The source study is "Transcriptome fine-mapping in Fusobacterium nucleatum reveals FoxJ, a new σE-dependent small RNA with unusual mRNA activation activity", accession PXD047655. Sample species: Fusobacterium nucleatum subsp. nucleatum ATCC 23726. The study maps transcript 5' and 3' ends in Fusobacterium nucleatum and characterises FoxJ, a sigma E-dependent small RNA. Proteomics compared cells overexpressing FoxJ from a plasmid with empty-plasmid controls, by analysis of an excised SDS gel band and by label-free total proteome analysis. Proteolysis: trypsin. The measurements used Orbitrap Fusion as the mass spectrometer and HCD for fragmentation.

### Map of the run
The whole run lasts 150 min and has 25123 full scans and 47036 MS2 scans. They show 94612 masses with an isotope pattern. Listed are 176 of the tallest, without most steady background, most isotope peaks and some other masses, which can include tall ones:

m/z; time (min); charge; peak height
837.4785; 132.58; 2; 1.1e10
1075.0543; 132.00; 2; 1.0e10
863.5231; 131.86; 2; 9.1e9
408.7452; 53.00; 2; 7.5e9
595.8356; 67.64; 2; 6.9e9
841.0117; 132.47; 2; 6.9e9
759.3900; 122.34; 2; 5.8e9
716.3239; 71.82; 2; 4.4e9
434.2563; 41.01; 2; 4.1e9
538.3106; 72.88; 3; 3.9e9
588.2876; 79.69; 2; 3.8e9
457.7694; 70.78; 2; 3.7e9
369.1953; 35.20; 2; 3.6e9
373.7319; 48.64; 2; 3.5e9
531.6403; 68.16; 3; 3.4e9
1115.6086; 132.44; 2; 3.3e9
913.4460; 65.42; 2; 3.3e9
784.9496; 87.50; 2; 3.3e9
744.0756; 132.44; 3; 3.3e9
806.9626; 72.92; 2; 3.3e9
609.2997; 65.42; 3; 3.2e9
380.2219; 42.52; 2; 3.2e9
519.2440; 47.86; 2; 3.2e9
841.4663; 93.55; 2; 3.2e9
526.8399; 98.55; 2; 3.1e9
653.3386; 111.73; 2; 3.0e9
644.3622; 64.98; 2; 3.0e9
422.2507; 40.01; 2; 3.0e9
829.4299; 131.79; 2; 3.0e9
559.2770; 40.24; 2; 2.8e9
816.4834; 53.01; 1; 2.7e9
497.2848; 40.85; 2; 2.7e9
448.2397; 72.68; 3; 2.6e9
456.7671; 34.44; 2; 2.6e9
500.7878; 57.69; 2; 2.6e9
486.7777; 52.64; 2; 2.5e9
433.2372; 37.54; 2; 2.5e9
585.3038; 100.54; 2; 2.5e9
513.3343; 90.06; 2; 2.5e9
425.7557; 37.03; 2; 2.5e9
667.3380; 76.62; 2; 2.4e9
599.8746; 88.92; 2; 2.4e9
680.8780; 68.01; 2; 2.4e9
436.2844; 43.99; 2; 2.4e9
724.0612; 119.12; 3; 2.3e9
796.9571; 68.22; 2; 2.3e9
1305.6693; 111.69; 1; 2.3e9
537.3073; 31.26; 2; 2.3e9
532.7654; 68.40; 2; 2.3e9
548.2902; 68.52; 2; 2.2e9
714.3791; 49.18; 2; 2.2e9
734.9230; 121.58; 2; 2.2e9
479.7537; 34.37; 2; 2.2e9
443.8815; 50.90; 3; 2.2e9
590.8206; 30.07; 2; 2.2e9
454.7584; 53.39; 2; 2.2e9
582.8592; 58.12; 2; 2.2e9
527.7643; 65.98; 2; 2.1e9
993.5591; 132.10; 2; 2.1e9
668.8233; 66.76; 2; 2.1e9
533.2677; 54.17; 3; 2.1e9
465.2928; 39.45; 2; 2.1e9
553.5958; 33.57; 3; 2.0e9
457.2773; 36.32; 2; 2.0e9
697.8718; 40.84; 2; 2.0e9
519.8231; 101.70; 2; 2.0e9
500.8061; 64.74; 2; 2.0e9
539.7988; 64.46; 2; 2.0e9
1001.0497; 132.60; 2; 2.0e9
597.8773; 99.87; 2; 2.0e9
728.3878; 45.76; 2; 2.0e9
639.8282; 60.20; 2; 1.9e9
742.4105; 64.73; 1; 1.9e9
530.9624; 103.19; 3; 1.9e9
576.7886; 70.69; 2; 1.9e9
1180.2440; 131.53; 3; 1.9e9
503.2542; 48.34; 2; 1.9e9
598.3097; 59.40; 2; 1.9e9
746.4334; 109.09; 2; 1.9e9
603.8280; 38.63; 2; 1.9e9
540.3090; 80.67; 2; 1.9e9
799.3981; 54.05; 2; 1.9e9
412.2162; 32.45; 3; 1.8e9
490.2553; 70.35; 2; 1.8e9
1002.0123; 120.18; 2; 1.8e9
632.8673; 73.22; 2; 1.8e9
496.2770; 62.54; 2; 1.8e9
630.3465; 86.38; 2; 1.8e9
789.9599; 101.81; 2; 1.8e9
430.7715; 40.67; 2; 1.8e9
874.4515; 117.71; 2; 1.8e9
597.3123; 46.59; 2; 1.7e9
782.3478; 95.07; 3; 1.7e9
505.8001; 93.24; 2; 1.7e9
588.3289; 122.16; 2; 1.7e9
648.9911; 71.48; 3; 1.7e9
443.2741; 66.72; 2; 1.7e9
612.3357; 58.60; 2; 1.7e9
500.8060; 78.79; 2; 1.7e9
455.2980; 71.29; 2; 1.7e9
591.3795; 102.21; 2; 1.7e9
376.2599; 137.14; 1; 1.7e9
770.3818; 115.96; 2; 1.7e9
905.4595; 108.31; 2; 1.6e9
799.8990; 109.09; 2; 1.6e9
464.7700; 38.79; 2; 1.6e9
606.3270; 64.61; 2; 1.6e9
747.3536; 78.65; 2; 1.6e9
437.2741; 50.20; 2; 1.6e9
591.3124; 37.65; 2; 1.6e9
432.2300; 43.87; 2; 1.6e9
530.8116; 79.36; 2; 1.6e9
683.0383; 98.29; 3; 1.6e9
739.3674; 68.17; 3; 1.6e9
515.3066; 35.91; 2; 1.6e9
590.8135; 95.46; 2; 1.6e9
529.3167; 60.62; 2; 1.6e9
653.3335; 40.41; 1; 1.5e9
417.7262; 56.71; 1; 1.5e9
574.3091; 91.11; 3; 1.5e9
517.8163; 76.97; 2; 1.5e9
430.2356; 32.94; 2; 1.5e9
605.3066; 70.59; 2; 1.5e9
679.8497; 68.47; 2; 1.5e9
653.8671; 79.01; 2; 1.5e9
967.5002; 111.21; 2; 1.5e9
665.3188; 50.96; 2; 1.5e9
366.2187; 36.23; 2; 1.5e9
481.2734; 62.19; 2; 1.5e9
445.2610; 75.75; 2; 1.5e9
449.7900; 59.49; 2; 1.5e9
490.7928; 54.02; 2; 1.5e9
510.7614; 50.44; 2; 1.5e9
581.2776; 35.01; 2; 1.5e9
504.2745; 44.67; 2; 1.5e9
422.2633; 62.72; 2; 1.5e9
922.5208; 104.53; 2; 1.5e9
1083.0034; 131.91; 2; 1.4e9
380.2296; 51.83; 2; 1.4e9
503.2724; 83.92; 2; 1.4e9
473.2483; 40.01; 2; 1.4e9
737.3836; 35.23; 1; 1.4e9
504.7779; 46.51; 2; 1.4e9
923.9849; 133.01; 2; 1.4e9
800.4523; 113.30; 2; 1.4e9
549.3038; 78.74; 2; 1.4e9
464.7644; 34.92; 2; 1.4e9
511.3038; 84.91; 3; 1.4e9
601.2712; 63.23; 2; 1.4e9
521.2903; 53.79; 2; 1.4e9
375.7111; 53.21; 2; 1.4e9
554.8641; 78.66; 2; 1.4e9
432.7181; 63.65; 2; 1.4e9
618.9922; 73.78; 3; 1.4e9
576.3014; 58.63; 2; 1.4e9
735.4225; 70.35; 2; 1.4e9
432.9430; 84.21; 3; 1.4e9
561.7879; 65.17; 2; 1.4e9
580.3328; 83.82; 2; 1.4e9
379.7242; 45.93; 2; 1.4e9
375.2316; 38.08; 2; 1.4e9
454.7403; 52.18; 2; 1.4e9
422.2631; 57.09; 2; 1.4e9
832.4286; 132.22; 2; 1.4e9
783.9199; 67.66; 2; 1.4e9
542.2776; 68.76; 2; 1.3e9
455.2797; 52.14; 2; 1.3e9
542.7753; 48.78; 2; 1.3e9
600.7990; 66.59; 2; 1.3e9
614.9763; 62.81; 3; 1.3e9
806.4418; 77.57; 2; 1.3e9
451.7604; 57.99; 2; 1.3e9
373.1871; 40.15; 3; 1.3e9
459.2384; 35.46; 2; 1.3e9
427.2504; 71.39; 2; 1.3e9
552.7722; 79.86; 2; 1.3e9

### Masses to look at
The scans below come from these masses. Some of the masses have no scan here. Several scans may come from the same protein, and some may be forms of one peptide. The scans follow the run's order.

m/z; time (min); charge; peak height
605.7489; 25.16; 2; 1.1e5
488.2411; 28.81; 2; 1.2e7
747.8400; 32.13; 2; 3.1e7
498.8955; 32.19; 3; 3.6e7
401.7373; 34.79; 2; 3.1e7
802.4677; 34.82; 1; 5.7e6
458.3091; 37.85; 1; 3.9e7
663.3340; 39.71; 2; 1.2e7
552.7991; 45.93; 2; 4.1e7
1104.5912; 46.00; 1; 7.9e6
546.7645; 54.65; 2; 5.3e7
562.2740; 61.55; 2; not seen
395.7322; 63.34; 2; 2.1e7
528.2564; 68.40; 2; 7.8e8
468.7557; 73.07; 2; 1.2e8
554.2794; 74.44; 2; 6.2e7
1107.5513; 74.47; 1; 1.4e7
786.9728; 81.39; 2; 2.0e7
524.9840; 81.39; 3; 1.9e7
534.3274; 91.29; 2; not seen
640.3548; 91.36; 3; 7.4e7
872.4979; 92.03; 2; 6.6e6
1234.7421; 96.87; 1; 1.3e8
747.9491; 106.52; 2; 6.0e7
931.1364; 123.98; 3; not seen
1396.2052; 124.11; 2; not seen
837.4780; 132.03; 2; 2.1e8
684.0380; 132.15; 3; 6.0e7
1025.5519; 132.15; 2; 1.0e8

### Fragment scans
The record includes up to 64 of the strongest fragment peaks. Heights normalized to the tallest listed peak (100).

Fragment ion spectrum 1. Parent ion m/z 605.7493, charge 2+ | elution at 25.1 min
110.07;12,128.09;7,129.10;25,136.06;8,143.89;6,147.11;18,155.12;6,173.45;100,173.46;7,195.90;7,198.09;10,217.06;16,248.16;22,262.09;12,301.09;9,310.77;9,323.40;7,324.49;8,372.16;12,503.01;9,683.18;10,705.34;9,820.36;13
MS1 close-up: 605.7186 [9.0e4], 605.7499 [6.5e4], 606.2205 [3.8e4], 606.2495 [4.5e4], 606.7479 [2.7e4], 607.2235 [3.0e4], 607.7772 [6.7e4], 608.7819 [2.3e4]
Call: M[+15.9949]NEDDNEVTK (prob. 99%)
Source protein: DUF5105 domain-containing protein (HMPREF0397_0337, D5RAV2)
Peak identities:
| m/z | ion |
|---|---|
| 129.10 | y1-H2O |
| 147.11 | y1 |
| 198.09 | b2-CH4SO |
| 248.16 | y2 |
| 262.09 | b2 |
| 705.34 | y6 |
| 820.36 | y7 |

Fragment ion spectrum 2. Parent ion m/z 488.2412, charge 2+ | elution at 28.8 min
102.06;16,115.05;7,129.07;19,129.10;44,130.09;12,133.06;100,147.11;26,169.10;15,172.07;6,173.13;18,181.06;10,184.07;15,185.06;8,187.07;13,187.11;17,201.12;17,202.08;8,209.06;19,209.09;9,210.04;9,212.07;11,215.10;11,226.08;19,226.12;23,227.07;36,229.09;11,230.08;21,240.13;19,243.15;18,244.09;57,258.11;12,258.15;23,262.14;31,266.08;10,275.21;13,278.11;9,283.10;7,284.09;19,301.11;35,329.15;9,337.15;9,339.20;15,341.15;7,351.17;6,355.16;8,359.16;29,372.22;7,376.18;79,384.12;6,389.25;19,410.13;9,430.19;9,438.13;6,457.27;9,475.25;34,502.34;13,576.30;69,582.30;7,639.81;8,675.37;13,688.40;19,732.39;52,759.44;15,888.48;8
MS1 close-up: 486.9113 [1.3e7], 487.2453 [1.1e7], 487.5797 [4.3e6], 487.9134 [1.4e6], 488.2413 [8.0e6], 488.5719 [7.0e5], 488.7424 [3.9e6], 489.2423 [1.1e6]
Call: DQGVTVNDK (prob. 99%)
Source protein: DNA-directed RNA polymerase subunit beta' (rpoC, Q8RHI7)
Peak identities:
| m/z | ion |
|---|---|
| 129.10 | y1-H2O |
| 130.09 | y1-NH3 |
| 147.11 | y1 |
| 173.13 | VT-CO internal |
| 201.12 | VT internal |
| 202.08 | ND-CO internal |
| 226.08 | b2-H2O |
| 227.07 | b2-NH3 |
| 230.08 | ND internal |
| 240.13 | GVT-H2O internal |
| 244.09 | b2 |
| 258.15 | GVT internal |
| 262.14 | y2 |
| 283.10 | b3-H2O |
| 284.09 | b3-NH3 |
| 301.11 | b3 |
| 359.16 | y3-NH3 |
| 376.18 | y3 |
| 430.19 | TVND internal |
| 475.25 | y4 |
| 576.30 | y5 |
| 675.37 | y6 |
| 732.39 | y7 |
Likely interfering peptide: VDNNGAEAGEINKK (3+, m/z 486.91): b2 215.10, y2 275.21, b3 329.15, y3 389.25, y4 502.34, y6 688.40, y7 759.44, y8 888.48

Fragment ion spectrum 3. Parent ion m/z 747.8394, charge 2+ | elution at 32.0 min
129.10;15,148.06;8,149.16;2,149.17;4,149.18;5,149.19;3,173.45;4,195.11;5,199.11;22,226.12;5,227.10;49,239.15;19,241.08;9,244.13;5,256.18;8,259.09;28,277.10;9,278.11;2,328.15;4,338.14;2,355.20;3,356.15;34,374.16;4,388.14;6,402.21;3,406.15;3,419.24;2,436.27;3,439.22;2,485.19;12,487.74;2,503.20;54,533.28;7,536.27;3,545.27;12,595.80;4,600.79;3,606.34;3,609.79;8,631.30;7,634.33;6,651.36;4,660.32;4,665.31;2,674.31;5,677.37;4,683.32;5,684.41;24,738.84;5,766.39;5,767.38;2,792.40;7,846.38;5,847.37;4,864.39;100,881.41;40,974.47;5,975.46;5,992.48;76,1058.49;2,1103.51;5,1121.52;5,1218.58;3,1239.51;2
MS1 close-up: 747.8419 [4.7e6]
Call: VRYNTDDKPEEE (prob. 99%)
Source protein: DNA-directed RNA polymerase subunit beta' (rpoC, Q8RHI7)
Peak identities:
| m/z | ion |
|---|---|
| 148.06 | y1 |
| 199.11 | PE-CO internal |
| 227.10 | PE internal |
| 239.15 | b2-NH3 |
| 244.13 | DK internal |
| 256.18 | b2 |
| 259.09 | y2-H2O |
| 277.10 | y2 |
| 278.11 | YN internal |
| 338.14 | PEE-H2O internal |
| 355.20 | KPE internal |
| 356.15 | PEE internal |
| 388.14 | y3-H2O |
| 402.21 | b3-NH3 |
| 406.15 | y3 |
| 419.24 | b3 |
| 485.19 | y4-H2O |
| 487.74 | b8-H2O++ |
| 503.20 | y4 |
| 533.28 | b4 |
| 536.27 | b9-H2O++ |
| 545.27 | b9++ |
| 600.79 | b10-H2O++ |
| 606.34 | a5 |
| 609.79 | b10++ |
| 631.30 | y5 |
| 634.33 | b5 |
| 665.31 | b11-H2O++ |
| 674.31 | b11++ |
| 738.84 | precursor-H2O++ |
| 846.38 | b7-H2O |
| 847.37 | b7-NH3 |
| 864.39 | b7 |
| 974.47 | b8-H2O |
| 975.46 | b8-NH3 |
| 992.48 | b8 |
| 1218.58 | b10 |
| 1239.51 | y10 |

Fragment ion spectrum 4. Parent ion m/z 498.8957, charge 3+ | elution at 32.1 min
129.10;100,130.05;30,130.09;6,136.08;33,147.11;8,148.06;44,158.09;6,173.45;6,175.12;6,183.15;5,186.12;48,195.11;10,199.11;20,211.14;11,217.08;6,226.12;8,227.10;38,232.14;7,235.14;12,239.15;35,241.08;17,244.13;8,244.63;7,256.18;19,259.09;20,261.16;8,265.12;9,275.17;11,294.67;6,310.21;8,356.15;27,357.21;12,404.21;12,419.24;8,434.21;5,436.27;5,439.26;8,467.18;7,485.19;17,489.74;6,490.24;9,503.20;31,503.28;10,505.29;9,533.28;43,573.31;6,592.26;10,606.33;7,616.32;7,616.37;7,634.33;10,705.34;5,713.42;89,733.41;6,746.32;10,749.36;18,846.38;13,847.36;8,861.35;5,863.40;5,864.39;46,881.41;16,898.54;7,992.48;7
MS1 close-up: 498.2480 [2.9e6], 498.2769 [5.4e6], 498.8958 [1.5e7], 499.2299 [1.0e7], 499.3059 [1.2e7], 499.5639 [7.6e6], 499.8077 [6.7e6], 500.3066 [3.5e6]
The same neutral mass as scan 3, at another charge and at about the same time. Shared peaks include scan 3's b2, b3, b4, b5, b7, b8, y1 and y4.
Call: VRYNTDDKPEEE (prob. 99%)
Source protein: DNA-directed RNA polymerase subunit beta' (rpoC, Q8RHI7)
Peak identities:
| m/z | ion |
|---|---|
| 130.05 | y1-H2O |
| 136.08 | imm. Y |
| 148.06 | y1 |
| 239.15 | b2-NH3 |
| 256.18 | b2 |
| 259.09 | y2-H2O |
| 356.15 | PEE internal |
| 419.24 | b3 |
| 434.21 | RYN internal |
| 485.19 | y4-H2O |
| 503.20 | y4 |
| 505.29 | a4 |
| 533.28 | b4 |
| 606.33 | a5 |
| 616.32 | b5-H2O |
| 634.33 | b5 |
| 746.32 | y6 |
| 749.36 | b6 |
| 846.38 | b7-H2O |
| 847.36 | b7-NH3 |
| 861.35 | y7 |
| 864.39 | b7 |
| 992.48 | b8 |
Likely interfering peptide: VGKPLVEGAK (2+, m/z 499.31): y1 147.11, y3 275.17, y4 404.21, y5 503.28, y6 616.37, y7 713.42, y9 898.54

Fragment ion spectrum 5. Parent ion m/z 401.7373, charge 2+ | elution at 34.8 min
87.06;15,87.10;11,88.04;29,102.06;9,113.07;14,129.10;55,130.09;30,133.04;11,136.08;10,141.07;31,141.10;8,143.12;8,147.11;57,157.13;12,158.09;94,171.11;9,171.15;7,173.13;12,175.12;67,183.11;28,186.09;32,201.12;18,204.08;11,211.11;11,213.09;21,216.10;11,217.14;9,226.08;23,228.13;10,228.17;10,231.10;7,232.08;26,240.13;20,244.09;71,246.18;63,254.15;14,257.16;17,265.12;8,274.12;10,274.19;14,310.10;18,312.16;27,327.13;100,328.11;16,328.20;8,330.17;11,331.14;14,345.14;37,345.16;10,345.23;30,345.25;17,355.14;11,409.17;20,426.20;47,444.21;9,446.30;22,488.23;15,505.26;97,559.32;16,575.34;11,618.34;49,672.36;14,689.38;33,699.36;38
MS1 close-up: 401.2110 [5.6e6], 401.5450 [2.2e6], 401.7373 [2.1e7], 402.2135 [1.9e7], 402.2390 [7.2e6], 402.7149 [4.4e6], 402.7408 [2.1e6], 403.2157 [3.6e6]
Call: INETVVK (prob. 99%)
Source protein: RNA methyltransferase, TrmH family, group 3 (trmH, D5REJ5)
Peak identities:
| m/z | ion |
|---|---|
| 87.06 | imm. N |
| 102.06 | imm. E |
| 129.10 | y1-H2O |
| 130.09 | y1-NH3 |
| 147.11 | y1 |
| 211.11 | b2-NH3 |
| 228.13 | b2 |
| 228.17 | y2-H2O |
| 246.18 | y2 |
| 345.25 | y3 |
| 446.30 | y4 |
| 575.34 | y5 |
| 672.36 | y6-NH3 |
| 689.38 | y6 |

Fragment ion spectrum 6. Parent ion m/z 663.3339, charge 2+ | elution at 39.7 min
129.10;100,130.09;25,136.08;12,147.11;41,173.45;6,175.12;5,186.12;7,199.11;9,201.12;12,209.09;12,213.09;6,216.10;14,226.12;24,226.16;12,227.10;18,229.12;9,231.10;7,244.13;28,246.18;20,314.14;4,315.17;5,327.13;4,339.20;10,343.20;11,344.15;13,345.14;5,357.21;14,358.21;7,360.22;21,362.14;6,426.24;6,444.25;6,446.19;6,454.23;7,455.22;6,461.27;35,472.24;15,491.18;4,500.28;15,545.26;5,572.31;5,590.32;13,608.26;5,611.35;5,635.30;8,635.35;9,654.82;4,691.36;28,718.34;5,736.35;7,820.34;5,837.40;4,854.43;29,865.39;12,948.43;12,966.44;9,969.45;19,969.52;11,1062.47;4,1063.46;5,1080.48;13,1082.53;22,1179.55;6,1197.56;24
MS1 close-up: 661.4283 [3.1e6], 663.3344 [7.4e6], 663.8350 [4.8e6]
Call: KDLDYTETNVK (prob. 99%)
Source protein: DUF5105 domain-containing protein (HMPREF0397_0337, D5RAV2)
Peak identities:
| m/z | ion |
|---|---|
| 129.10 | y1-H2O |
| 130.09 | y1-NH3 |
| 136.08 | imm. Y |
| 147.11 | y1 |
| 201.12 | DL-CO internal |
| 213.09 | TE-H2O internal |
| 216.10 | TN internal |
| 226.12 | b2-H2O |
| 227.10 | b2-NH3 |
| 229.12 | DL internal |
| 231.10 | TE internal |
| 244.13 | b2 |
| 246.18 | y2 |
| 315.17 | TNV internal |
| 327.13 | ETN-H2O internal |
| 339.20 | b3-H2O |
| 343.20 | y3-NH3 |
| 344.15 | DLD internal |
| 345.14 | ETN internal |
| 357.21 | b3 |
| 360.22 | y3 |
| 444.25 | y4-NH3 |
| 446.19 | TETN internal |
| 454.23 | b4-H2O |
| 455.22 | b4-NH3 |
| 461.27 | y4 |
| 472.24 | b4 |
| 572.31 | y5-H2O |
| 590.32 | y5 |
| 635.30 | b5 |
| 654.82 | precursor-NH3++ |
| 691.36 | y6 |
| 718.34 | b6-H2O |
| 736.35 | b6 |
| 837.40 | y7-NH3 |
| 854.43 | y7 |
| 865.39 | b7 |
| 948.43 | b8-H2O |
| 966.44 | b8 |
| 969.45 | y8 |
| 1062.47 | b9-H2O |
| 1063.46 | b9-NH3 |
| 1080.48 | b9 |
| 1082.53 | y9 |
| 1179.55 | b10 |
| 1197.56 | y10 |

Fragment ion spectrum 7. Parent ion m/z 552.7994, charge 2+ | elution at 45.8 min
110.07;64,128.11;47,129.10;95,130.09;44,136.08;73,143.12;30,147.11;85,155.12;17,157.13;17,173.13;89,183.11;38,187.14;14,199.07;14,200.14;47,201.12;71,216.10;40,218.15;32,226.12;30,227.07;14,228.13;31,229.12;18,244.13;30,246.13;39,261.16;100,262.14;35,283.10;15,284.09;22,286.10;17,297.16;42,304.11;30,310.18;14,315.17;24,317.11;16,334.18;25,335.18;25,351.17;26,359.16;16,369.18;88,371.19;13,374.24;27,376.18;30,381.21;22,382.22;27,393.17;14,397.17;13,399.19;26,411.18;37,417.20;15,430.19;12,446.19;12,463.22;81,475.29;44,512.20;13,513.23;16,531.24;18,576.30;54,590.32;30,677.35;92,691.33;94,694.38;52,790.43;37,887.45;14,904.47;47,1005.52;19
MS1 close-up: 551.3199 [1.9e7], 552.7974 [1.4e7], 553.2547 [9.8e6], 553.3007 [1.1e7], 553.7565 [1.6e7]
Call: VTNLSDTINK (prob. 99%)
Source protein: RNA methyltransferase, TrmH family, group 3 (trmH, D5REJ5)
Peak identities:
| m/z | ion |
|---|---|
| 129.10 | y1-H2O |
| 130.09 | y1-NH3 |
| 147.11 | y1 |
| 173.13 | a2 |
| 183.11 | b2-H2O |
| 201.12 | b2 |
| 244.13 | y2-NH3 |
| 261.16 | y2 |
| 286.10 | SDT-H2O internal |
| 297.16 | b3-H2O |
| 304.11 | SDT internal |
| 315.17 | b3 |
| 374.24 | y3 |
| 417.20 | LSDT internal |
| 430.19 | NLSD internal |
| 475.29 | y4 |
| 590.32 | y5 |
| 677.35 | y6 |
| 790.43 | y7 |
| 887.45 | y8-NH3 |
| 904.47 | y8 |
| 1005.52 | y9 |

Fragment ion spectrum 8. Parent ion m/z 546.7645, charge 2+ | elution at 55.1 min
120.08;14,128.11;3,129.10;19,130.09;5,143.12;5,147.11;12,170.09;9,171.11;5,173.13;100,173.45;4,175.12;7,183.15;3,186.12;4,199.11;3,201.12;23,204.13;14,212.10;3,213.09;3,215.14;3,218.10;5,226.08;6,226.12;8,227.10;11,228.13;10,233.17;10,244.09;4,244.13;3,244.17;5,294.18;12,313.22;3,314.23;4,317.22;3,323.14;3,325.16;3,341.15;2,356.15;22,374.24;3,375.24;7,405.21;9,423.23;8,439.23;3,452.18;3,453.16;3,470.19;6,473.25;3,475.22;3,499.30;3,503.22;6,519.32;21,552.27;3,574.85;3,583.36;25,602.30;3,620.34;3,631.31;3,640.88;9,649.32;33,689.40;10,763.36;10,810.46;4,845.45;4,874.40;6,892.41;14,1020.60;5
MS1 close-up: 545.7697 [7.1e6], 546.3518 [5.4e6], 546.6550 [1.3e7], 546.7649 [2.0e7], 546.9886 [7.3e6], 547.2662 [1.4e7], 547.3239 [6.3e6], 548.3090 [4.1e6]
Call: SLENPEEFK (prob. 99%)
Source protein: DNA-directed RNA polymerase subunit beta' (rpoC, Q8RHI7)
Peak identities:
| m/z | ion |
|---|---|
| 120.08 | imm. F |
| 129.10 | y1-H2O |
| 130.09 | y1-NH3 |
| 147.11 | y1 |
| 173.13 | a2 |
| 199.11 | PE-CO internal |
| 201.12 | b2 |
| 212.10 | NP internal |
| 226.08 | EN-H2O internal |
| 227.10 | PE internal |
| 244.09 | EN internal |
| 294.18 | y2 |
| 323.14 | ENP-H2O internal |
| 325.16 | y5++ |
| 341.15 | ENP internal |
| 356.15 | PEE internal |
| 405.21 | y3-H2O |
| 423.23 | y3 |
| 470.19 | ENPE internal |
| 503.22 | PEEF internal |
| 552.27 | y4 |
| 631.31 | y5-H2O |
| 649.32 | y5 |
| 763.36 | y6 |
| 874.40 | y7-H2O |
| 892.41 | y7 |

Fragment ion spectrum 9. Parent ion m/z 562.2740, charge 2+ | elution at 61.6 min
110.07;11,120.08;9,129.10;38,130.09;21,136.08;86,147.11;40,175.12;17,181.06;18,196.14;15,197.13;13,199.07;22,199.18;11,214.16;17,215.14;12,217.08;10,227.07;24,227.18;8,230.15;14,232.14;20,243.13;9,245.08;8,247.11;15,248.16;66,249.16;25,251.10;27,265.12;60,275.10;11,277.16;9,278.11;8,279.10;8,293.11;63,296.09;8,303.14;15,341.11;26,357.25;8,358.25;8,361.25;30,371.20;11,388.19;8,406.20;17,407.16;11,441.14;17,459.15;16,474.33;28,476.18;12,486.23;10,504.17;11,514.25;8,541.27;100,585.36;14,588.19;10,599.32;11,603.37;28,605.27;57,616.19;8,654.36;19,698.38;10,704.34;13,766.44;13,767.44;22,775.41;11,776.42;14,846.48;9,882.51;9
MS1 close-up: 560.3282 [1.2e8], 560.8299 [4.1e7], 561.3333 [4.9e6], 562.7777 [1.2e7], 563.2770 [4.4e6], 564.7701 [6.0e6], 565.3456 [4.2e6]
Call: EYLIPM[+15.9949]GER (prob. 90%)
Source protein: DNA-directed RNA polymerase subunit beta' (rpoC, Q8RHI7)
Peak identities:
| m/z | ion |
|---|---|
| 136.08 | imm. Y |
| 175.12 | y1 |
| 265.12 | a2 |
| 275.10 | b2-H2O |
| 293.11 | b2 |
| 303.14 | y5++ |
| 388.19 | b3-H2O |
| 406.20 | b3 |
| 541.27 | y5-CH4SO |
| 605.27 | y5 |
| 654.36 | y6-CH4SO |
| 767.44 | y7-CH4SO |
Likely interfering peptide: EDNYELLTK (2+, m/z 562.78): y1 147.11, b2 245.08, y2 248.16, y3 361.25, y4 474.33, y5 603.37, y6 766.44

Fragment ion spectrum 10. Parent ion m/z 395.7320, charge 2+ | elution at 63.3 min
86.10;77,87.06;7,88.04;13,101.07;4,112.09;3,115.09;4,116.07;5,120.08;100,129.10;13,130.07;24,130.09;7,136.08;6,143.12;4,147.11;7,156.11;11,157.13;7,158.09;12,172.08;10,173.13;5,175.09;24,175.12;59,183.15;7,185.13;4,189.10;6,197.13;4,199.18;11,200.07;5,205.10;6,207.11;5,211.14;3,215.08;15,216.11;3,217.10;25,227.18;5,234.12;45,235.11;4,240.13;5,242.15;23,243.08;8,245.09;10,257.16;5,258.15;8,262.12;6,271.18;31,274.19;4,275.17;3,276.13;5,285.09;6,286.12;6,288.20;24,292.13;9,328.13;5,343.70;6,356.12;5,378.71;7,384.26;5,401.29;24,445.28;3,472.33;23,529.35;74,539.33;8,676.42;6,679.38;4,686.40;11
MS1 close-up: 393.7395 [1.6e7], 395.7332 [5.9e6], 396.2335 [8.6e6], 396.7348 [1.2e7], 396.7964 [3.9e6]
Call: NFGAIIR (prob. 70%) or NFGAILR (prob. 25%)
Source protein: RNA methyltransferase, TrmH family, group 3 (trmH, D5REJ5)
Peak identities, taking the likeliest candidate:
| m/z | ion |
|---|---|
| 86.10 | imm. L/I |
| 87.06 | a1 |
| 112.09 | imm. R-NH3 |
| 120.08 | imm. F |
| 157.13 | AI-CO internal |
| 158.09 | y1-NH3 |
| 175.12 | y1 |
| 185.13 | AI internal |
| 199.18 | II-CO internal |
| 205.10 | FG internal |
| 227.18 | II internal |
| 234.12 | a2 |
| 242.15 | GAI internal |
| 245.09 | b2-NH3 |
| 262.12 | b2 |
| 271.18 | y2-NH3 |
| 276.13 | FGA internal |
| 288.20 | y2 |
| 384.26 | y3-NH3 |
| 401.29 | y3 |
| 472.33 | y4 |
| 529.35 | y5 |
| 676.42 | y6 |

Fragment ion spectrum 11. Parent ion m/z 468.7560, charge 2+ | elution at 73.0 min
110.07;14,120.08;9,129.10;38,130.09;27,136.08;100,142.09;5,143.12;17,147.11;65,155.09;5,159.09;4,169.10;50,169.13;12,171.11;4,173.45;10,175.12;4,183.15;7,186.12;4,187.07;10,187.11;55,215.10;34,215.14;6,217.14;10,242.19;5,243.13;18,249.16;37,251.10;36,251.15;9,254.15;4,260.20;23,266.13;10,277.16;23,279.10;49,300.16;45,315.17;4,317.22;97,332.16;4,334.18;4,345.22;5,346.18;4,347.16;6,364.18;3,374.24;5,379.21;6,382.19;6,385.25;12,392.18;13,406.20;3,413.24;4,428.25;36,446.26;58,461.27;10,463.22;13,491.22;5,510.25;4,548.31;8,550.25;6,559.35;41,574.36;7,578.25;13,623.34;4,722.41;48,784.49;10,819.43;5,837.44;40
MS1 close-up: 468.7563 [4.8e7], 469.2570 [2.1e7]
Call: VDYLEGLK (prob. 99%)
Source protein: DNA-directed RNA polymerase subunit beta' (rpoC, Q8RHI7)
Peak identities:
| m/z | ion |
|---|---|
| 129.10 | y1-H2O |
| 130.09 | y1-NH3 |
| 136.08 | imm. Y |
| 143.12 | GL-CO internal |
| 147.11 | y1 |
| 171.11 | GL internal |
| 187.07 | EG internal |
| 187.11 | a2 |
| 215.10 | b2 |
| 215.14 | LE-CO internal |
| 242.19 | y2-H2O |
| 243.13 | LE internal |
| 249.16 | YL-CO internal |
| 251.10 | DY-CO internal |
| 260.20 | y2 |
| 277.16 | YL internal |
| 279.10 | DY internal |
| 300.16 | LEG internal |
| 317.22 | y3 |
| 392.18 | DYL internal |
| 406.20 | YLE internal |
| 413.24 | LEGL internal |
| 428.25 | y4-H2O |
| 446.26 | y4 |
| 463.22 | YLEG internal |
| 559.35 | y5 |
| 722.41 | y6 |
| 819.43 | y7-H2O |
| 837.44 | y7 |

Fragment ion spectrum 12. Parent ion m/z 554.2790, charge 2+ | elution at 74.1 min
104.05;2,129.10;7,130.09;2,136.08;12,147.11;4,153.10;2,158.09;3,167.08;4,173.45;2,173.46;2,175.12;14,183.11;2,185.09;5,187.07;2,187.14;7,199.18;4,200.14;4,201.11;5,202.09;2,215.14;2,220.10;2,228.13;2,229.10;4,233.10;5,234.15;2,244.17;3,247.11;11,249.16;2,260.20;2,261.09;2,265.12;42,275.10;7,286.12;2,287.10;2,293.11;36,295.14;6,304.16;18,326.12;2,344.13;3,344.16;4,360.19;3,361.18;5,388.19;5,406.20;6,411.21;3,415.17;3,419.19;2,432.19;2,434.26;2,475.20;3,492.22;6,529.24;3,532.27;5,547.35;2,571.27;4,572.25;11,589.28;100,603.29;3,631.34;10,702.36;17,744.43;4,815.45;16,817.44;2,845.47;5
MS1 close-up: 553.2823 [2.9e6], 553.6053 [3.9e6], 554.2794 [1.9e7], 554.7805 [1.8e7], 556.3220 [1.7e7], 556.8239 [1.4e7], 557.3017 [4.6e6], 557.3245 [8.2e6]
Against scan 9, the neutral mass is about 15.99 Da lighter. Recurring here: scan 9's b2, b3 and y1. Shifted by that mass, divided by the ion's charge: that scan's y5 to 589.28, y5++ to 295.14.
Call: EYLIPMGER (prob. 99%)
Source protein: DNA-directed RNA polymerase subunit beta' (rpoC, Q8RHI7)
Peak identities:
| m/z | ion |
|---|---|
| 104.05 | imm. M |
| 136.08 | imm. Y |
| 158.09 | y1-NH3 |
| 175.12 | y1 |
| 187.07 | GE internal |
| 201.11 | PM-CO internal |
| 229.10 | PM internal |
| 265.12 | a2 |
| 275.10 | b2-H2O |
| 286.12 | PMG internal |
| 293.11 | b2 |
| 295.14 | y5++ |
| 304.16 | y2 |
| 344.16 | y3-NH3 |
| 361.18 | y3 |
| 388.19 | b3-H2O |
| 406.20 | b3 |
| 415.17 | PMGE internal |
| 475.20 | y4-NH3 |
| 492.22 | y4 |
| 571.27 | y5-H2O |
| 572.25 | y5-NH3 |
| 589.28 | y5 |
| 702.36 | y6 |
| 815.45 | y7 |

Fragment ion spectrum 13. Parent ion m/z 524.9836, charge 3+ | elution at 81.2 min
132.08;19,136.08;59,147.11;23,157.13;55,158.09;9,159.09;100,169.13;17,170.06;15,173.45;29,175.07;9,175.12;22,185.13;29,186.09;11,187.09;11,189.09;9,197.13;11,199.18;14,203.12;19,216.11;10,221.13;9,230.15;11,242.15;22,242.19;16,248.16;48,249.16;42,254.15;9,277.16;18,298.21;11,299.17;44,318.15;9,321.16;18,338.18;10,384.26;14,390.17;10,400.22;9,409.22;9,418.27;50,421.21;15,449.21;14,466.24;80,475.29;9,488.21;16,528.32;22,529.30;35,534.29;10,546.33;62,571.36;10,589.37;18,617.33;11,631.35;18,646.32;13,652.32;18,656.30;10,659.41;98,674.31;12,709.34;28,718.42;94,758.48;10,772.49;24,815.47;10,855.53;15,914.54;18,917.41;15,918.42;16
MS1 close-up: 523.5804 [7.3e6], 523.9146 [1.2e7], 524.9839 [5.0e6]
Call: ALIKYEPVIQGITK (prob. 99%)
Source protein: DNA-directed RNA polymerase subunit beta' (rpoC, Q8RHI7)
Peak identities:
| m/z | ion |
|---|---|
| 136.08 | imm. Y |
| 147.11 | y1 |
| 157.13 | a2 |
| 158.09 | QG-CO internal |
| 169.13 | PV-CO internal |
| 185.13 | b2 |
| 186.09 | QG internal |
| 197.13 | PV internal |
| 230.15 | y2-H2O |
| 242.15 | IQ internal |
| 242.19 | IK internal |
| 248.16 | y2 |
| 298.21 | b3 |
| 299.17 | IQG internal |
| 390.17 | YEP internal |
| 400.22 | QGIT internal |
| 418.27 | y4 |
| 421.21 | KYE internal |
| 528.32 | y5-H2O |
| 529.30 | y5-NH3 |
| 534.29 | IKYE internal |
| 546.33 | y5 |
| 571.36 | b5-H2O |
| 589.37 | b5 |
| 659.41 | y6 |
| 718.42 | b6 |
| 758.48 | y7 |
| 815.47 | b7 |
| 855.53 | y8 |
| 914.54 | b8 |
Likely interfering peptide: DTDRVSWGWGAYR (3+, m/z 523.58): y1 175.12, y2 338.18, y3 409.22, y4 466.24, b4 488.21, y5 652.32, b6 674.31, y6 709.34, b8 917.41

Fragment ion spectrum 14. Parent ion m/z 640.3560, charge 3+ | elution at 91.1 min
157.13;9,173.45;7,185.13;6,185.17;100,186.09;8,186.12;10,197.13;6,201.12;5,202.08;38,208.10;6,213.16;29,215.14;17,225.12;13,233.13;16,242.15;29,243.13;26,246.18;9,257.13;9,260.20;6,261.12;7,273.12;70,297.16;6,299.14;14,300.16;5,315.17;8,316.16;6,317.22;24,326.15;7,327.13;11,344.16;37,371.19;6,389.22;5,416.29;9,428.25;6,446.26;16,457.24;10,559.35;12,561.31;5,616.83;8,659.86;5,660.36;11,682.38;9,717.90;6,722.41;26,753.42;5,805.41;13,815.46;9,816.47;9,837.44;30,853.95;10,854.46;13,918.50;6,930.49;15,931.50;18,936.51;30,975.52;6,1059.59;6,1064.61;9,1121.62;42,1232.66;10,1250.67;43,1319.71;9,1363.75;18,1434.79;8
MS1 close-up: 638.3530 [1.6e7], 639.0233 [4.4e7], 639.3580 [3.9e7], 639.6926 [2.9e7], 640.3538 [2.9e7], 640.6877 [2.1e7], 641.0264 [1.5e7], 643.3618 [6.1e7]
Against scan 11, the neutral mass is about 982.55 Da heavier. Recurring here: scan 11's y2, y3, y4, y5, y6 and y7.
Call: VLSNAAIEGKVDYLEGLK (prob. 99%)
Source protein: DNA-directed RNA polymerase subunit beta' (rpoC, Q8RHI7)
Peak identities:
| m/z | ion |
|---|---|
| 157.13 | AI-CO internal |
| 185.13 | AI internal |
| 185.17 | a2 |
| 186.09 | NA internal |
| 186.12 | GK internal |
| 201.12 | LS internal |
| 202.08 | SN internal |
| 213.16 | b2 |
| 215.14 | IE-CO internal |
| 225.12 | IE-H2O internal |
| 243.13 | IE internal |
| 257.13 | NAA internal |
| 260.20 | y2 |
| 273.12 | SNA internal |
| 297.16 | LSN-H2O internal |
| 300.16 | IEG internal |
| 315.17 | LSN internal |
| 317.22 | y3 |
| 344.16 | SNAA internal |
| 371.19 | AIEG internal |
| 428.25 | y4-H2O |
| 446.26 | y4 |
| 559.35 | y5 |
| 561.31 | y10++ |
| 616.83 | y11-H2O++ |
| 682.38 | y12++ |
| 717.90 | y13++ |
| 722.41 | y6 |
| 753.42 | y14++ |
| 837.44 | y7 |
| 853.95 | y16++ |
| 854.46 | y16++ M+1 |
| 918.50 | y8-H2O |
| 936.51 | y8 |
| 1064.61 | y9 |
| 1121.62 | y10 |
| 1232.66 | y11-H2O |
| 1250.67 | y11 |
| 1363.75 | y12 |
| 1434.79 | y13 |

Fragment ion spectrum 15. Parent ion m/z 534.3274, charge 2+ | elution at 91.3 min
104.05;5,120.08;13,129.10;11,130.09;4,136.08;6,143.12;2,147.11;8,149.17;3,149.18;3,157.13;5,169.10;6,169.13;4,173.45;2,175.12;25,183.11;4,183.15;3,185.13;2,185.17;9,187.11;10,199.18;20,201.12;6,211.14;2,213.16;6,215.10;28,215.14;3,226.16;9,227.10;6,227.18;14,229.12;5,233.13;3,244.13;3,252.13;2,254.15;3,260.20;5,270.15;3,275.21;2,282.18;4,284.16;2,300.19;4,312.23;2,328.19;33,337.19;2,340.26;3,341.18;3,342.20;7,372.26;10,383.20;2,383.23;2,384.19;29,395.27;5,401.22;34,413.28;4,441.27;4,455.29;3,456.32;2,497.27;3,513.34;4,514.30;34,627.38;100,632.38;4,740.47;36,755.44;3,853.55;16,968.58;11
Call: VDLIIIPER (prob. 99%)
Source protein: RNA methyltransferase, TrmH family, group 3 (trmH, D5REJ5)
Peak identities:
| m/z | ion |
|---|---|
| 175.12 | y1 |
| 183.15 | IP-CO internal |
| 187.11 | a2 |
| 199.18 | LI-CO internal |
| 201.12 | DL-CO internal |
| 211.14 | IP internal |
| 215.10 | b2 |
| 227.10 | PE internal |
| 227.18 | LI internal |
| 229.12 | DL internal |
| 300.19 | a3 |
| 328.19 | b3 |
| 340.26 | LII internal |
| 342.20 | DLI internal |
| 383.20 | y3-H2O |
| 384.19 | y3-NH3 |
| 401.22 | y3 |
| 413.28 | a4 |
| 441.27 | b4 |
| 455.29 | DLII internal |
| 497.27 | y4-NH3 |
| 514.30 | y4 |
| 627.38 | y5 |
| 740.47 | y6 |
| 853.55 | y7 |
| 968.58 | y8 |
Likely interfering peptide: LVVSTIMVNQGPVLK (3+, m/z 533.32): y1 147.11, b2 213.16, y2 260.20, b3 312.23, y4 456.32, y5 513.34, y7 755.44

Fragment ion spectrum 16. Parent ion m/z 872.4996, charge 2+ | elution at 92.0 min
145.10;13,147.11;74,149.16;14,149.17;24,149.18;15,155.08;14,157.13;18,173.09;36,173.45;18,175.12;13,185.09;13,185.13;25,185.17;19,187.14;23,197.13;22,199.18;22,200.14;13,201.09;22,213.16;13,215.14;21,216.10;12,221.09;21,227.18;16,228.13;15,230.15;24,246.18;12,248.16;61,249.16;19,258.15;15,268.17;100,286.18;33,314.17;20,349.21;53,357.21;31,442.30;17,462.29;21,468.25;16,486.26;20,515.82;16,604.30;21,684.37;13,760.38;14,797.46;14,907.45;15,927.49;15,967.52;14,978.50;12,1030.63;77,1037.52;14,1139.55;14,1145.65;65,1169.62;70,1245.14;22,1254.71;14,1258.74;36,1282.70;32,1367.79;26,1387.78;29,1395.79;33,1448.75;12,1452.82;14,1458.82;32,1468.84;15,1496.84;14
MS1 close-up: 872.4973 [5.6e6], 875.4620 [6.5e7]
Call: ATLAEIDGRIEILTTK (prob. 99%)
Source protein: DNA-directed RNA polymerase subunit beta' (rpoC, Q8RHI7)
Peak identities:
| m/z | ion |
|---|---|
| 145.10 | a2 |
| 147.11 | y1 |
| 155.08 | b2-H2O |
| 157.13 | LA-CO internal |
| 173.09 | b2 |
| 185.13 | LA internal |
| 187.14 | TL-CO internal |
| 197.13 | TL-H2O internal |
| 199.18 | IL-CO internal |
| 201.09 | AE internal |
| 215.14 | TL internal |
| 227.18 | IL internal |
| 230.15 | y2-H2O |
| 248.16 | y2 |
| 268.17 | b3-H2O |
| 286.18 | b3 |
| 314.17 | LAE internal |
| 349.21 | y3 |
| 357.21 | b4 |
| 462.29 | y4 |
| 468.25 | b5-H2O |
| 486.26 | b5 |
| 515.82 | y9++ |
| 927.49 | b9 |
| 1030.63 | y9 |
| 1145.65 | y10 |
| 1169.62 | b11 |
| 1254.71 | a12 |
| 1258.74 | y11 |
| 1282.70 | b12 |
| 1367.79 | a13 |
| 1387.78 | y12 |
| 1395.79 | b13 |
| 1458.82 | y13 |
| 1468.84 | a14 |
| 1496.84 | b14 |

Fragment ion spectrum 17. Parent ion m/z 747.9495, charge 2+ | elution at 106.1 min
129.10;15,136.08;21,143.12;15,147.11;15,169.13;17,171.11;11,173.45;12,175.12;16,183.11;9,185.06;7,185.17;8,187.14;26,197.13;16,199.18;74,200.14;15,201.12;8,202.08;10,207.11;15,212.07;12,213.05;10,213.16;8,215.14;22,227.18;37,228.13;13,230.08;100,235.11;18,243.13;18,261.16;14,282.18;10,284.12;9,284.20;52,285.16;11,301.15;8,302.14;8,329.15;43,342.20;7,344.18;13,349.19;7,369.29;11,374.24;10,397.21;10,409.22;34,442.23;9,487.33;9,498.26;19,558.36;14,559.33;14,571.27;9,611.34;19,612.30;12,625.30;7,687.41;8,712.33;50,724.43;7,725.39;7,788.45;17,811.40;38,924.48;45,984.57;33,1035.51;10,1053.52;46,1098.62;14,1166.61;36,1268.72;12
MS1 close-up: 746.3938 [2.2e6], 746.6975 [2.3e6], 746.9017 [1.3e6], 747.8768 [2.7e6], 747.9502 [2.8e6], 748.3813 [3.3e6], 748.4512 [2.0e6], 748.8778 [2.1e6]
Call: IIGINPVTEALLNK (prob. 99%)
Source protein: RNA methyltransferase, TrmH family, group 3 (trmH, D5REJ5)
Peak identities:
| m/z | ion |
|---|---|
| 129.10 | y1-H2O |
| 147.11 | y1 |
| 199.18 | a2 |
| 227.18 | b2 |
| 261.16 | y2 |
| 284.12 | TEA-H2O internal |
| 284.20 | b3 |
| 285.16 | GIN internal |
| 302.14 | TEA internal |
| 374.24 | y3 |
| 487.33 | y4 |
| 498.26 | PVTEA internal |
| 558.36 | y5 |
| 611.34 | PVTEAL internal |
| 687.41 | y6 |
| 788.45 | y7 |
| 984.57 | y9 |
| 1098.62 | y10 |
| 1268.72 | y12 |

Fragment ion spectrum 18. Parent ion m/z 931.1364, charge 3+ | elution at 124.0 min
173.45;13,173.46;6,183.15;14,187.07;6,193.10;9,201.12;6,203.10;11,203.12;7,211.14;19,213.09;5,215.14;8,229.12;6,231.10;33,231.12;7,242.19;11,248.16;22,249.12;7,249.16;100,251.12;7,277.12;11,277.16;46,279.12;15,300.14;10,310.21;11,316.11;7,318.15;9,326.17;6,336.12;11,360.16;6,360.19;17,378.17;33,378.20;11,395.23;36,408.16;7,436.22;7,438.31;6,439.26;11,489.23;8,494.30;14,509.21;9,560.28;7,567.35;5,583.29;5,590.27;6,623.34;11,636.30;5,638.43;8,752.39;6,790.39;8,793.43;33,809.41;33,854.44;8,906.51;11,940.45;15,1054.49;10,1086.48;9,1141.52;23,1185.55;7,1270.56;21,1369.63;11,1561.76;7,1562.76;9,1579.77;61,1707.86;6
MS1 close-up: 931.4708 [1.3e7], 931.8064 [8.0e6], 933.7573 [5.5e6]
Call: YLTEFMVSLKPLVESNMGEEVFTK (prob. 99%)
Source protein: DUF5105 domain-containing protein (HMPREF0397_0337, D5RAV2)
Peak identities:
| m/z | ion |
|---|---|
| 183.15 | PL-CO internal |
| 187.07 | GE internal |
| 201.12 | SL internal |
| 203.10 | TE-CO internal |
| 203.12 | MV-CO internal |
| 211.14 | PL internal |
| 213.09 | TE-H2O internal |
| 215.14 | LT internal |
| 229.12 | VE internal |
| 231.10 | TE internal |
| 231.12 | MV internal |
| 242.19 | LK internal |
| 248.16 | y2 |
| 249.12 | FT internal |
| 249.16 | a2 |
| 251.12 | FM-CO internal |
| 277.12 | EF internal |
| 277.16 | b2 |
| 279.12 | FM internal |
| 300.14 | MVS-H2O internal |
| 310.21 | PLV internal |
| 316.11 | GEE internal |
| 318.15 | MVS internal |
| 360.16 | TEF-H2O internal |
| 360.19 | b3-H2O |
| 378.17 | TEF internal |
| 378.20 | b3 |
| 395.23 | y3 |
| 408.16 | EFM internal |
| 438.31 | KPLV internal |
| 439.26 | PLVE internal |
| 489.23 | b4-H2O |
| 494.30 | y4 |
| 509.21 | TEFM internal |
| 623.34 | y5 |
| 636.30 | b5-H2O |
| 752.39 | y6 |
| 790.39 | y14++ |
| 809.41 | y7 |
| 854.44 | y15++ |
| 940.45 | y8 |
| 1054.49 | y9 |
| 1141.52 | y10 |
| 1270.56 | y11 |
| 1369.63 | y12 |
| 1561.76 | y14-H2O |
| 1562.76 | y14-NH3 |
| 1579.77 | y14 |
| 1707.86 | y15 |

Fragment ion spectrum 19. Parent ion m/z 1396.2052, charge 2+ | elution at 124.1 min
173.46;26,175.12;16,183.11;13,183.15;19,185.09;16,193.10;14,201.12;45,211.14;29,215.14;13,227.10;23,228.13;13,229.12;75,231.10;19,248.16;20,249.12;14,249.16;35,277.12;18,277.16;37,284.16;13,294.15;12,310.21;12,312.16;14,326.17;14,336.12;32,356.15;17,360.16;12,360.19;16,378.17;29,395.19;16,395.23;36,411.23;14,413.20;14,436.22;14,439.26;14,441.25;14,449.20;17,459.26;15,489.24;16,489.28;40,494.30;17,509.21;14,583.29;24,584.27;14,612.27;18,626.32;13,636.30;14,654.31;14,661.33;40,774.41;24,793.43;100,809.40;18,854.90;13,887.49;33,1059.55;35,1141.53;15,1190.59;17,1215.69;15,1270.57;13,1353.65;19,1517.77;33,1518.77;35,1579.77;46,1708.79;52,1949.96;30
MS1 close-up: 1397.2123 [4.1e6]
The same neutral mass as scan 18, at another charge and at about the same time. The peaks in common include scan 18's b2, y2, y3, y4, y7, y10, y11 and y14.
Call: YLTEFMVSLKPLVESNMGEEVFTK (prob. 90%)
Source protein: DUF5105 domain-containing protein (HMPREF0397_0337, D5RAV2)
Peak identities:
| m/z | ion |
|---|---|
| 248.16 | y2 |
| 249.16 | a2 |
| 277.16 | b2 |
| 310.21 | PLV internal |
| 360.16 | TEF-H2O internal |
| 360.19 | b3-H2O |
| 378.17 | TEF internal |
| 395.23 | y3 |
| 439.26 | PLVE internal |
| 489.24 | b4-H2O |
| 494.30 | y4 |
| 509.21 | TEFM internal |
| 626.32 | a5 |
| 636.30 | b5-H2O |
| 654.31 | b5 |
| 809.40 | y7 |
| 1141.53 | y10 |
| 1190.59 | b21-NH3++ |
| 1270.57 | y11 |
| 1579.77 | y14 |

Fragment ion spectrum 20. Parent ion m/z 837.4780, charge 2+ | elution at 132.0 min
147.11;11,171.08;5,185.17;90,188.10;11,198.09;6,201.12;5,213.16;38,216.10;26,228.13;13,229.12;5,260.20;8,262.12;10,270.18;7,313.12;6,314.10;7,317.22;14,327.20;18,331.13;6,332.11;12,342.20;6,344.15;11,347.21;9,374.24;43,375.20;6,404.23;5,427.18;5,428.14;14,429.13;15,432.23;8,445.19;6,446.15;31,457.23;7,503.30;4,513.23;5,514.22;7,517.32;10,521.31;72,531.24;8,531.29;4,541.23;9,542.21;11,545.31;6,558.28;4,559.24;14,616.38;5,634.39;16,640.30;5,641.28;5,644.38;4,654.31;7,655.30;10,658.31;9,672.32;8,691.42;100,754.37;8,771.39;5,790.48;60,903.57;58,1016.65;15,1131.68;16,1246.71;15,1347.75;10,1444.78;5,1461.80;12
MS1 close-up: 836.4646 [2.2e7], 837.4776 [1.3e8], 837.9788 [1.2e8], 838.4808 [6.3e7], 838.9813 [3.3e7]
Call: VINTDDILVGIFGGLK (prob. 99%)
Source protein: DUF5105 domain-containing protein (HMPREF0397_0337, D5RAV2)
Peak identities:
| m/z | ion |
|---|---|
| 147.11 | y1 |
| 185.17 | a2 |
| 188.10 | NT-CO internal |
| 198.09 | NT-H2O internal |
| 201.12 | DI-CO internal |
| 213.16 | b2 |
| 216.10 | NT internal |
| 228.13 | IN internal |
| 229.12 | DI internal |
| 260.20 | y2 |
| 262.12 | FGG internal |
| 270.18 | LVG internal |
| 313.12 | NTD-H2O internal |
| 314.10 | TDD-H2O internal |
| 317.22 | y3 |
| 327.20 | b3 |
| 331.13 | NTD internal |
| 332.11 | TDD internal |
| 342.20 | DIL internal |
| 344.15 | DDI internal |
| 374.24 | y4 |
| 375.20 | GIFG internal |
| 445.19 | TDDI internal |
| 446.15 | NTDD internal |
| 457.23 | DDIL internal |
| 521.31 | y5 |
| 634.39 | y6 |
| 640.30 | b6-H2O |
| 641.28 | b6-NH3 |
| 658.31 | b6 |
| 691.42 | y7 |
| 754.37 | b7-NH3 |
| 771.39 | b7 |
| 790.48 | y8 |
| 903.57 | y9 |
| 1016.65 | y10 |
| 1131.68 | y11 |
| 1246.71 | y12 |
| 1347.75 | y13 |
| 1444.78 | y14-NH3 |
| 1461.80 | y14 |

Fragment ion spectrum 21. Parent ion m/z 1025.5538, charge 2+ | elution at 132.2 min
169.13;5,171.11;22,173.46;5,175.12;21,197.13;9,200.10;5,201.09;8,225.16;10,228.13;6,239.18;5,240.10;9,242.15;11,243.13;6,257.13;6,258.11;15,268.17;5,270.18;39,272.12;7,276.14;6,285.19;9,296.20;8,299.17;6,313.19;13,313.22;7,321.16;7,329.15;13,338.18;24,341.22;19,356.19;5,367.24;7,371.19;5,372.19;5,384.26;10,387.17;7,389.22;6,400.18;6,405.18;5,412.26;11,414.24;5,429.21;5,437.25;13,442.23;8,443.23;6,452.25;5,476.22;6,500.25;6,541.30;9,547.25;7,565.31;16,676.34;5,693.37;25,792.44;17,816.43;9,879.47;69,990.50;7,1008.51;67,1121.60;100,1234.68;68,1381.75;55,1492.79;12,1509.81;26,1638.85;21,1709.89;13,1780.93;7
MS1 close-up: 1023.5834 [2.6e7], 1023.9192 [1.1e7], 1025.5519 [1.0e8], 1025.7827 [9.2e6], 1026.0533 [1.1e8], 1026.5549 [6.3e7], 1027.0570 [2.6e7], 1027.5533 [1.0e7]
Call: GLVAAEQFILESVQQVYR (prob. 99%)
Source protein: DNA-directed RNA polymerase subunit beta' (rpoC, Q8RHI7)
Peak identities:
| m/z | ion |
|---|---|
| 171.11 | b2 |
| 175.12 | y1 |
| 201.09 | AE internal |
| 228.13 | VQ internal |
| 240.10 | EQ-H2O internal |
| 242.15 | VAA internal |
| 243.13 | LE internal |
| 257.13 | QQ internal |
| 258.11 | EQ internal |
| 270.18 | b3 |
| 272.12 | AAE internal |
| 276.14 | QF internal |
| 313.22 | a4 |
| 321.16 | y2-NH3 |
| 329.15 | AEQ internal |
| 338.18 | y2 |
| 341.22 | b4 |
| 356.19 | VQQ internal |
| 371.19 | VAAE internal |
| 384.26 | a5 |
| 387.17 | EQF-H2O internal |
| 389.22 | QFI internal |
| 400.18 | AAEQ internal |
| 405.18 | EQF internal |
| 412.26 | b5 |
| 437.25 | y3 |
| 443.23 | SVQQ internal |
| 476.22 | AEQF internal |
| 541.30 | b6 |
| 565.31 | y4 |
| 676.34 | y5-NH3 |
| 693.37 | y5 |
| 792.44 | y6 |
| 816.43 | b8 |
| 879.47 | y7 |
| 990.50 | y8-H2O |
| 1008.51 | y8 |
| 1121.60 | y9 |
| 1234.68 | y10 |
| 1381.75 | y11 |
| 1492.79 | y12-NH3 |
| 1509.81 | y12 |
| 1638.85 | y13 |
| 1709.89 | y14 |
| 1780.93 | y15 |

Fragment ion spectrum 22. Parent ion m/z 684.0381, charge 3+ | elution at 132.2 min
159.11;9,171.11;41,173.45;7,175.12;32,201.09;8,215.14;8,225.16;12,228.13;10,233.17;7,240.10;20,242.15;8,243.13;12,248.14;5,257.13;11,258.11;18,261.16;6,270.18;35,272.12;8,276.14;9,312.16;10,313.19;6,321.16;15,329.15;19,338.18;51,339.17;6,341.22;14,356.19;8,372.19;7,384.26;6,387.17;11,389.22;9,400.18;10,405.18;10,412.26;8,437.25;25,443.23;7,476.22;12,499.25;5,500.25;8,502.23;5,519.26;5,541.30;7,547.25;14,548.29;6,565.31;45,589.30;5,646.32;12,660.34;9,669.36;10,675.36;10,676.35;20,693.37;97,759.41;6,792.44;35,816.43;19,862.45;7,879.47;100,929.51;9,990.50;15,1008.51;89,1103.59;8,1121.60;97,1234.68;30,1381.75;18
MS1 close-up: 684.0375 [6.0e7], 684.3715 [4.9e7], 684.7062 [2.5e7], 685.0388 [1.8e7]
Same neutral mass as scan 21, at another charge and at about the same time. Recurring here: that scan's y4, y5, y6, y7, y8, y9, y10 and y11.
Call: GLVAAEQFILESVQQVYR (prob. 99%)
Source protein: DNA-directed RNA polymerase subunit beta' (rpoC, Q8RHI7)
Peak identities:
| m/z | ion |
|---|---|
| 171.11 | b2 |
| 175.12 | y1 |
| 201.09 | AE internal |
| 215.14 | LE-CO internal |
| 228.13 | VQ internal |
| 233.17 | FI-CO internal |
| 240.10 | EQ-H2O internal |
| 242.15 | VAA internal |
| 243.13 | LE internal |
| 248.14 | QF-CO internal |
| 257.13 | QQ internal |
| 258.11 | EQ internal |
| 261.16 | FI internal |
| 270.18 | b3 |
| 272.12 | AAE internal |
| 276.14 | QF internal |
| 321.16 | y2-NH3 |
| 329.15 | AEQ internal |
| 338.18 | y2 |
| 341.22 | b4 |
| 356.19 | VQQ internal |
| 384.26 | a5 |
| 387.17 | EQF-H2O internal |
| 389.22 | QFI internal |
| 400.18 | AAEQ internal |
| 405.18 | EQF internal |
| 412.26 | b5 |
| 437.25 | y3 |
| 443.23 | SVQQ internal |
| 476.22 | AEQF internal |
| 519.26 | QQVY internal |
| 541.30 | b6 |
| 548.29 | y4-NH3 |
| 565.31 | y4 |
| 669.36 | b7 |
| 676.35 | y5-NH3 |
| 693.37 | y5 |
| 792.44 | y6 |
| 816.43 | b8 |
| 862.45 | y7-NH3 |
| 879.47 | y7 |
| 929.51 | b9 |
| 990.50 | y8-H2O |
| 1008.51 | y8 |
| 1103.59 | y9-H2O |
| 1121.60 | y9 |
| 1234.68 | y10 |
| 1381.75 | y11 |

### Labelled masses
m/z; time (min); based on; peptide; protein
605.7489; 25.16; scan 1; M[+15.9949]NEDDNEVTK; DUF5105 domain-containing protein (D5RAV2)
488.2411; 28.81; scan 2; DQGVTVNDK; rpoC
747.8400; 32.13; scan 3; VRYNTDDKPEEE; rpoC
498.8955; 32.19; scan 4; VRYNTDDKPEEE; rpoC
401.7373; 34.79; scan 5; INETVVK; trmH
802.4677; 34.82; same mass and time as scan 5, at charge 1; INETVVK; trmH
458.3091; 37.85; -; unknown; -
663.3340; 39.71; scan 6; KDLDYTETNVK; DUF5105 domain-containing protein (D5RAV2)
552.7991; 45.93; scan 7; VTNLSDTINK; trmH
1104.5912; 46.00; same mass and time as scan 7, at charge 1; VTNLSDTINK; trmH
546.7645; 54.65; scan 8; SLENPEEFK; rpoC
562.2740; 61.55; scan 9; EYLIPM[+15.9949]GER; rpoC
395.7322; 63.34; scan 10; NFGAIIR (I or L uncertain); trmH
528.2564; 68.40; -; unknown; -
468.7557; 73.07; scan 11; VDYLEGLK; rpoC
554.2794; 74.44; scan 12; EYLIPMGER; rpoC
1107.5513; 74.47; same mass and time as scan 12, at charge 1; EYLIPMGER; rpoC
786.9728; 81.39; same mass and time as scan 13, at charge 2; ALIKYEPVIQGITK; rpoC
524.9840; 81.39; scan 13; ALIKYEPVIQGITK; rpoC
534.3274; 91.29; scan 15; VDLIIIPER; trmH
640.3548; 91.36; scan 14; VLSNAAIEGKVDYLEGLK; rpoC
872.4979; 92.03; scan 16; ATLAEIDGRIEILTTK; rpoC
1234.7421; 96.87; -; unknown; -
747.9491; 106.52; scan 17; IIGINPVTEALLNK; trmH
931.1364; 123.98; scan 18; YLTEFMVSLKPLVESNMGEEVFTK; DUF5105 domain-containing protein (D5RAV2)
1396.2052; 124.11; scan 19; YLTEFMVSLKPLVESNMGEEVFTK; DUF5105 domain-containing protein (D5RAV2)
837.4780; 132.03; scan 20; VINTDDILVGIFGGLK; DUF5105 domain-containing protein (D5RAV2)
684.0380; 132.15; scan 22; GLVAAEQFILESVQQVYR; rpoC
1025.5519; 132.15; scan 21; GLVAAEQFILESVQQVYR; rpoC

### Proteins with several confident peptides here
- Scans 1, 6, 18, 19 and 20: 4 peptides of DUF5105 domain-containing protein (HMPREF0397_0337, D5RAV2). These scans cover residues 44-53, 90-113, 125-135 and 147-162 of its 170 residues.
- Scans 2, 3, 4, 8, 9, 11, 12, 13, 14, 16, 21 and 22: 9 peptides of DNA-directed RNA polymerase subunit beta' (rpoC, Q8RHI7). These scans cover residues 1089-1104, 1115-1132, 1162-1188, 1235-1248, 1268-1285 and 1308-1319 of its 1319 residues.
- Scans 5, 7, 10, 15 and 17: 5 peptides of RNA methyltransferase, TrmH family, group 3 (trmH, D5REJ5). These scans cover residues 4-17, 101-107, 114-122, 127-133 and 147-156 of its 234 residues.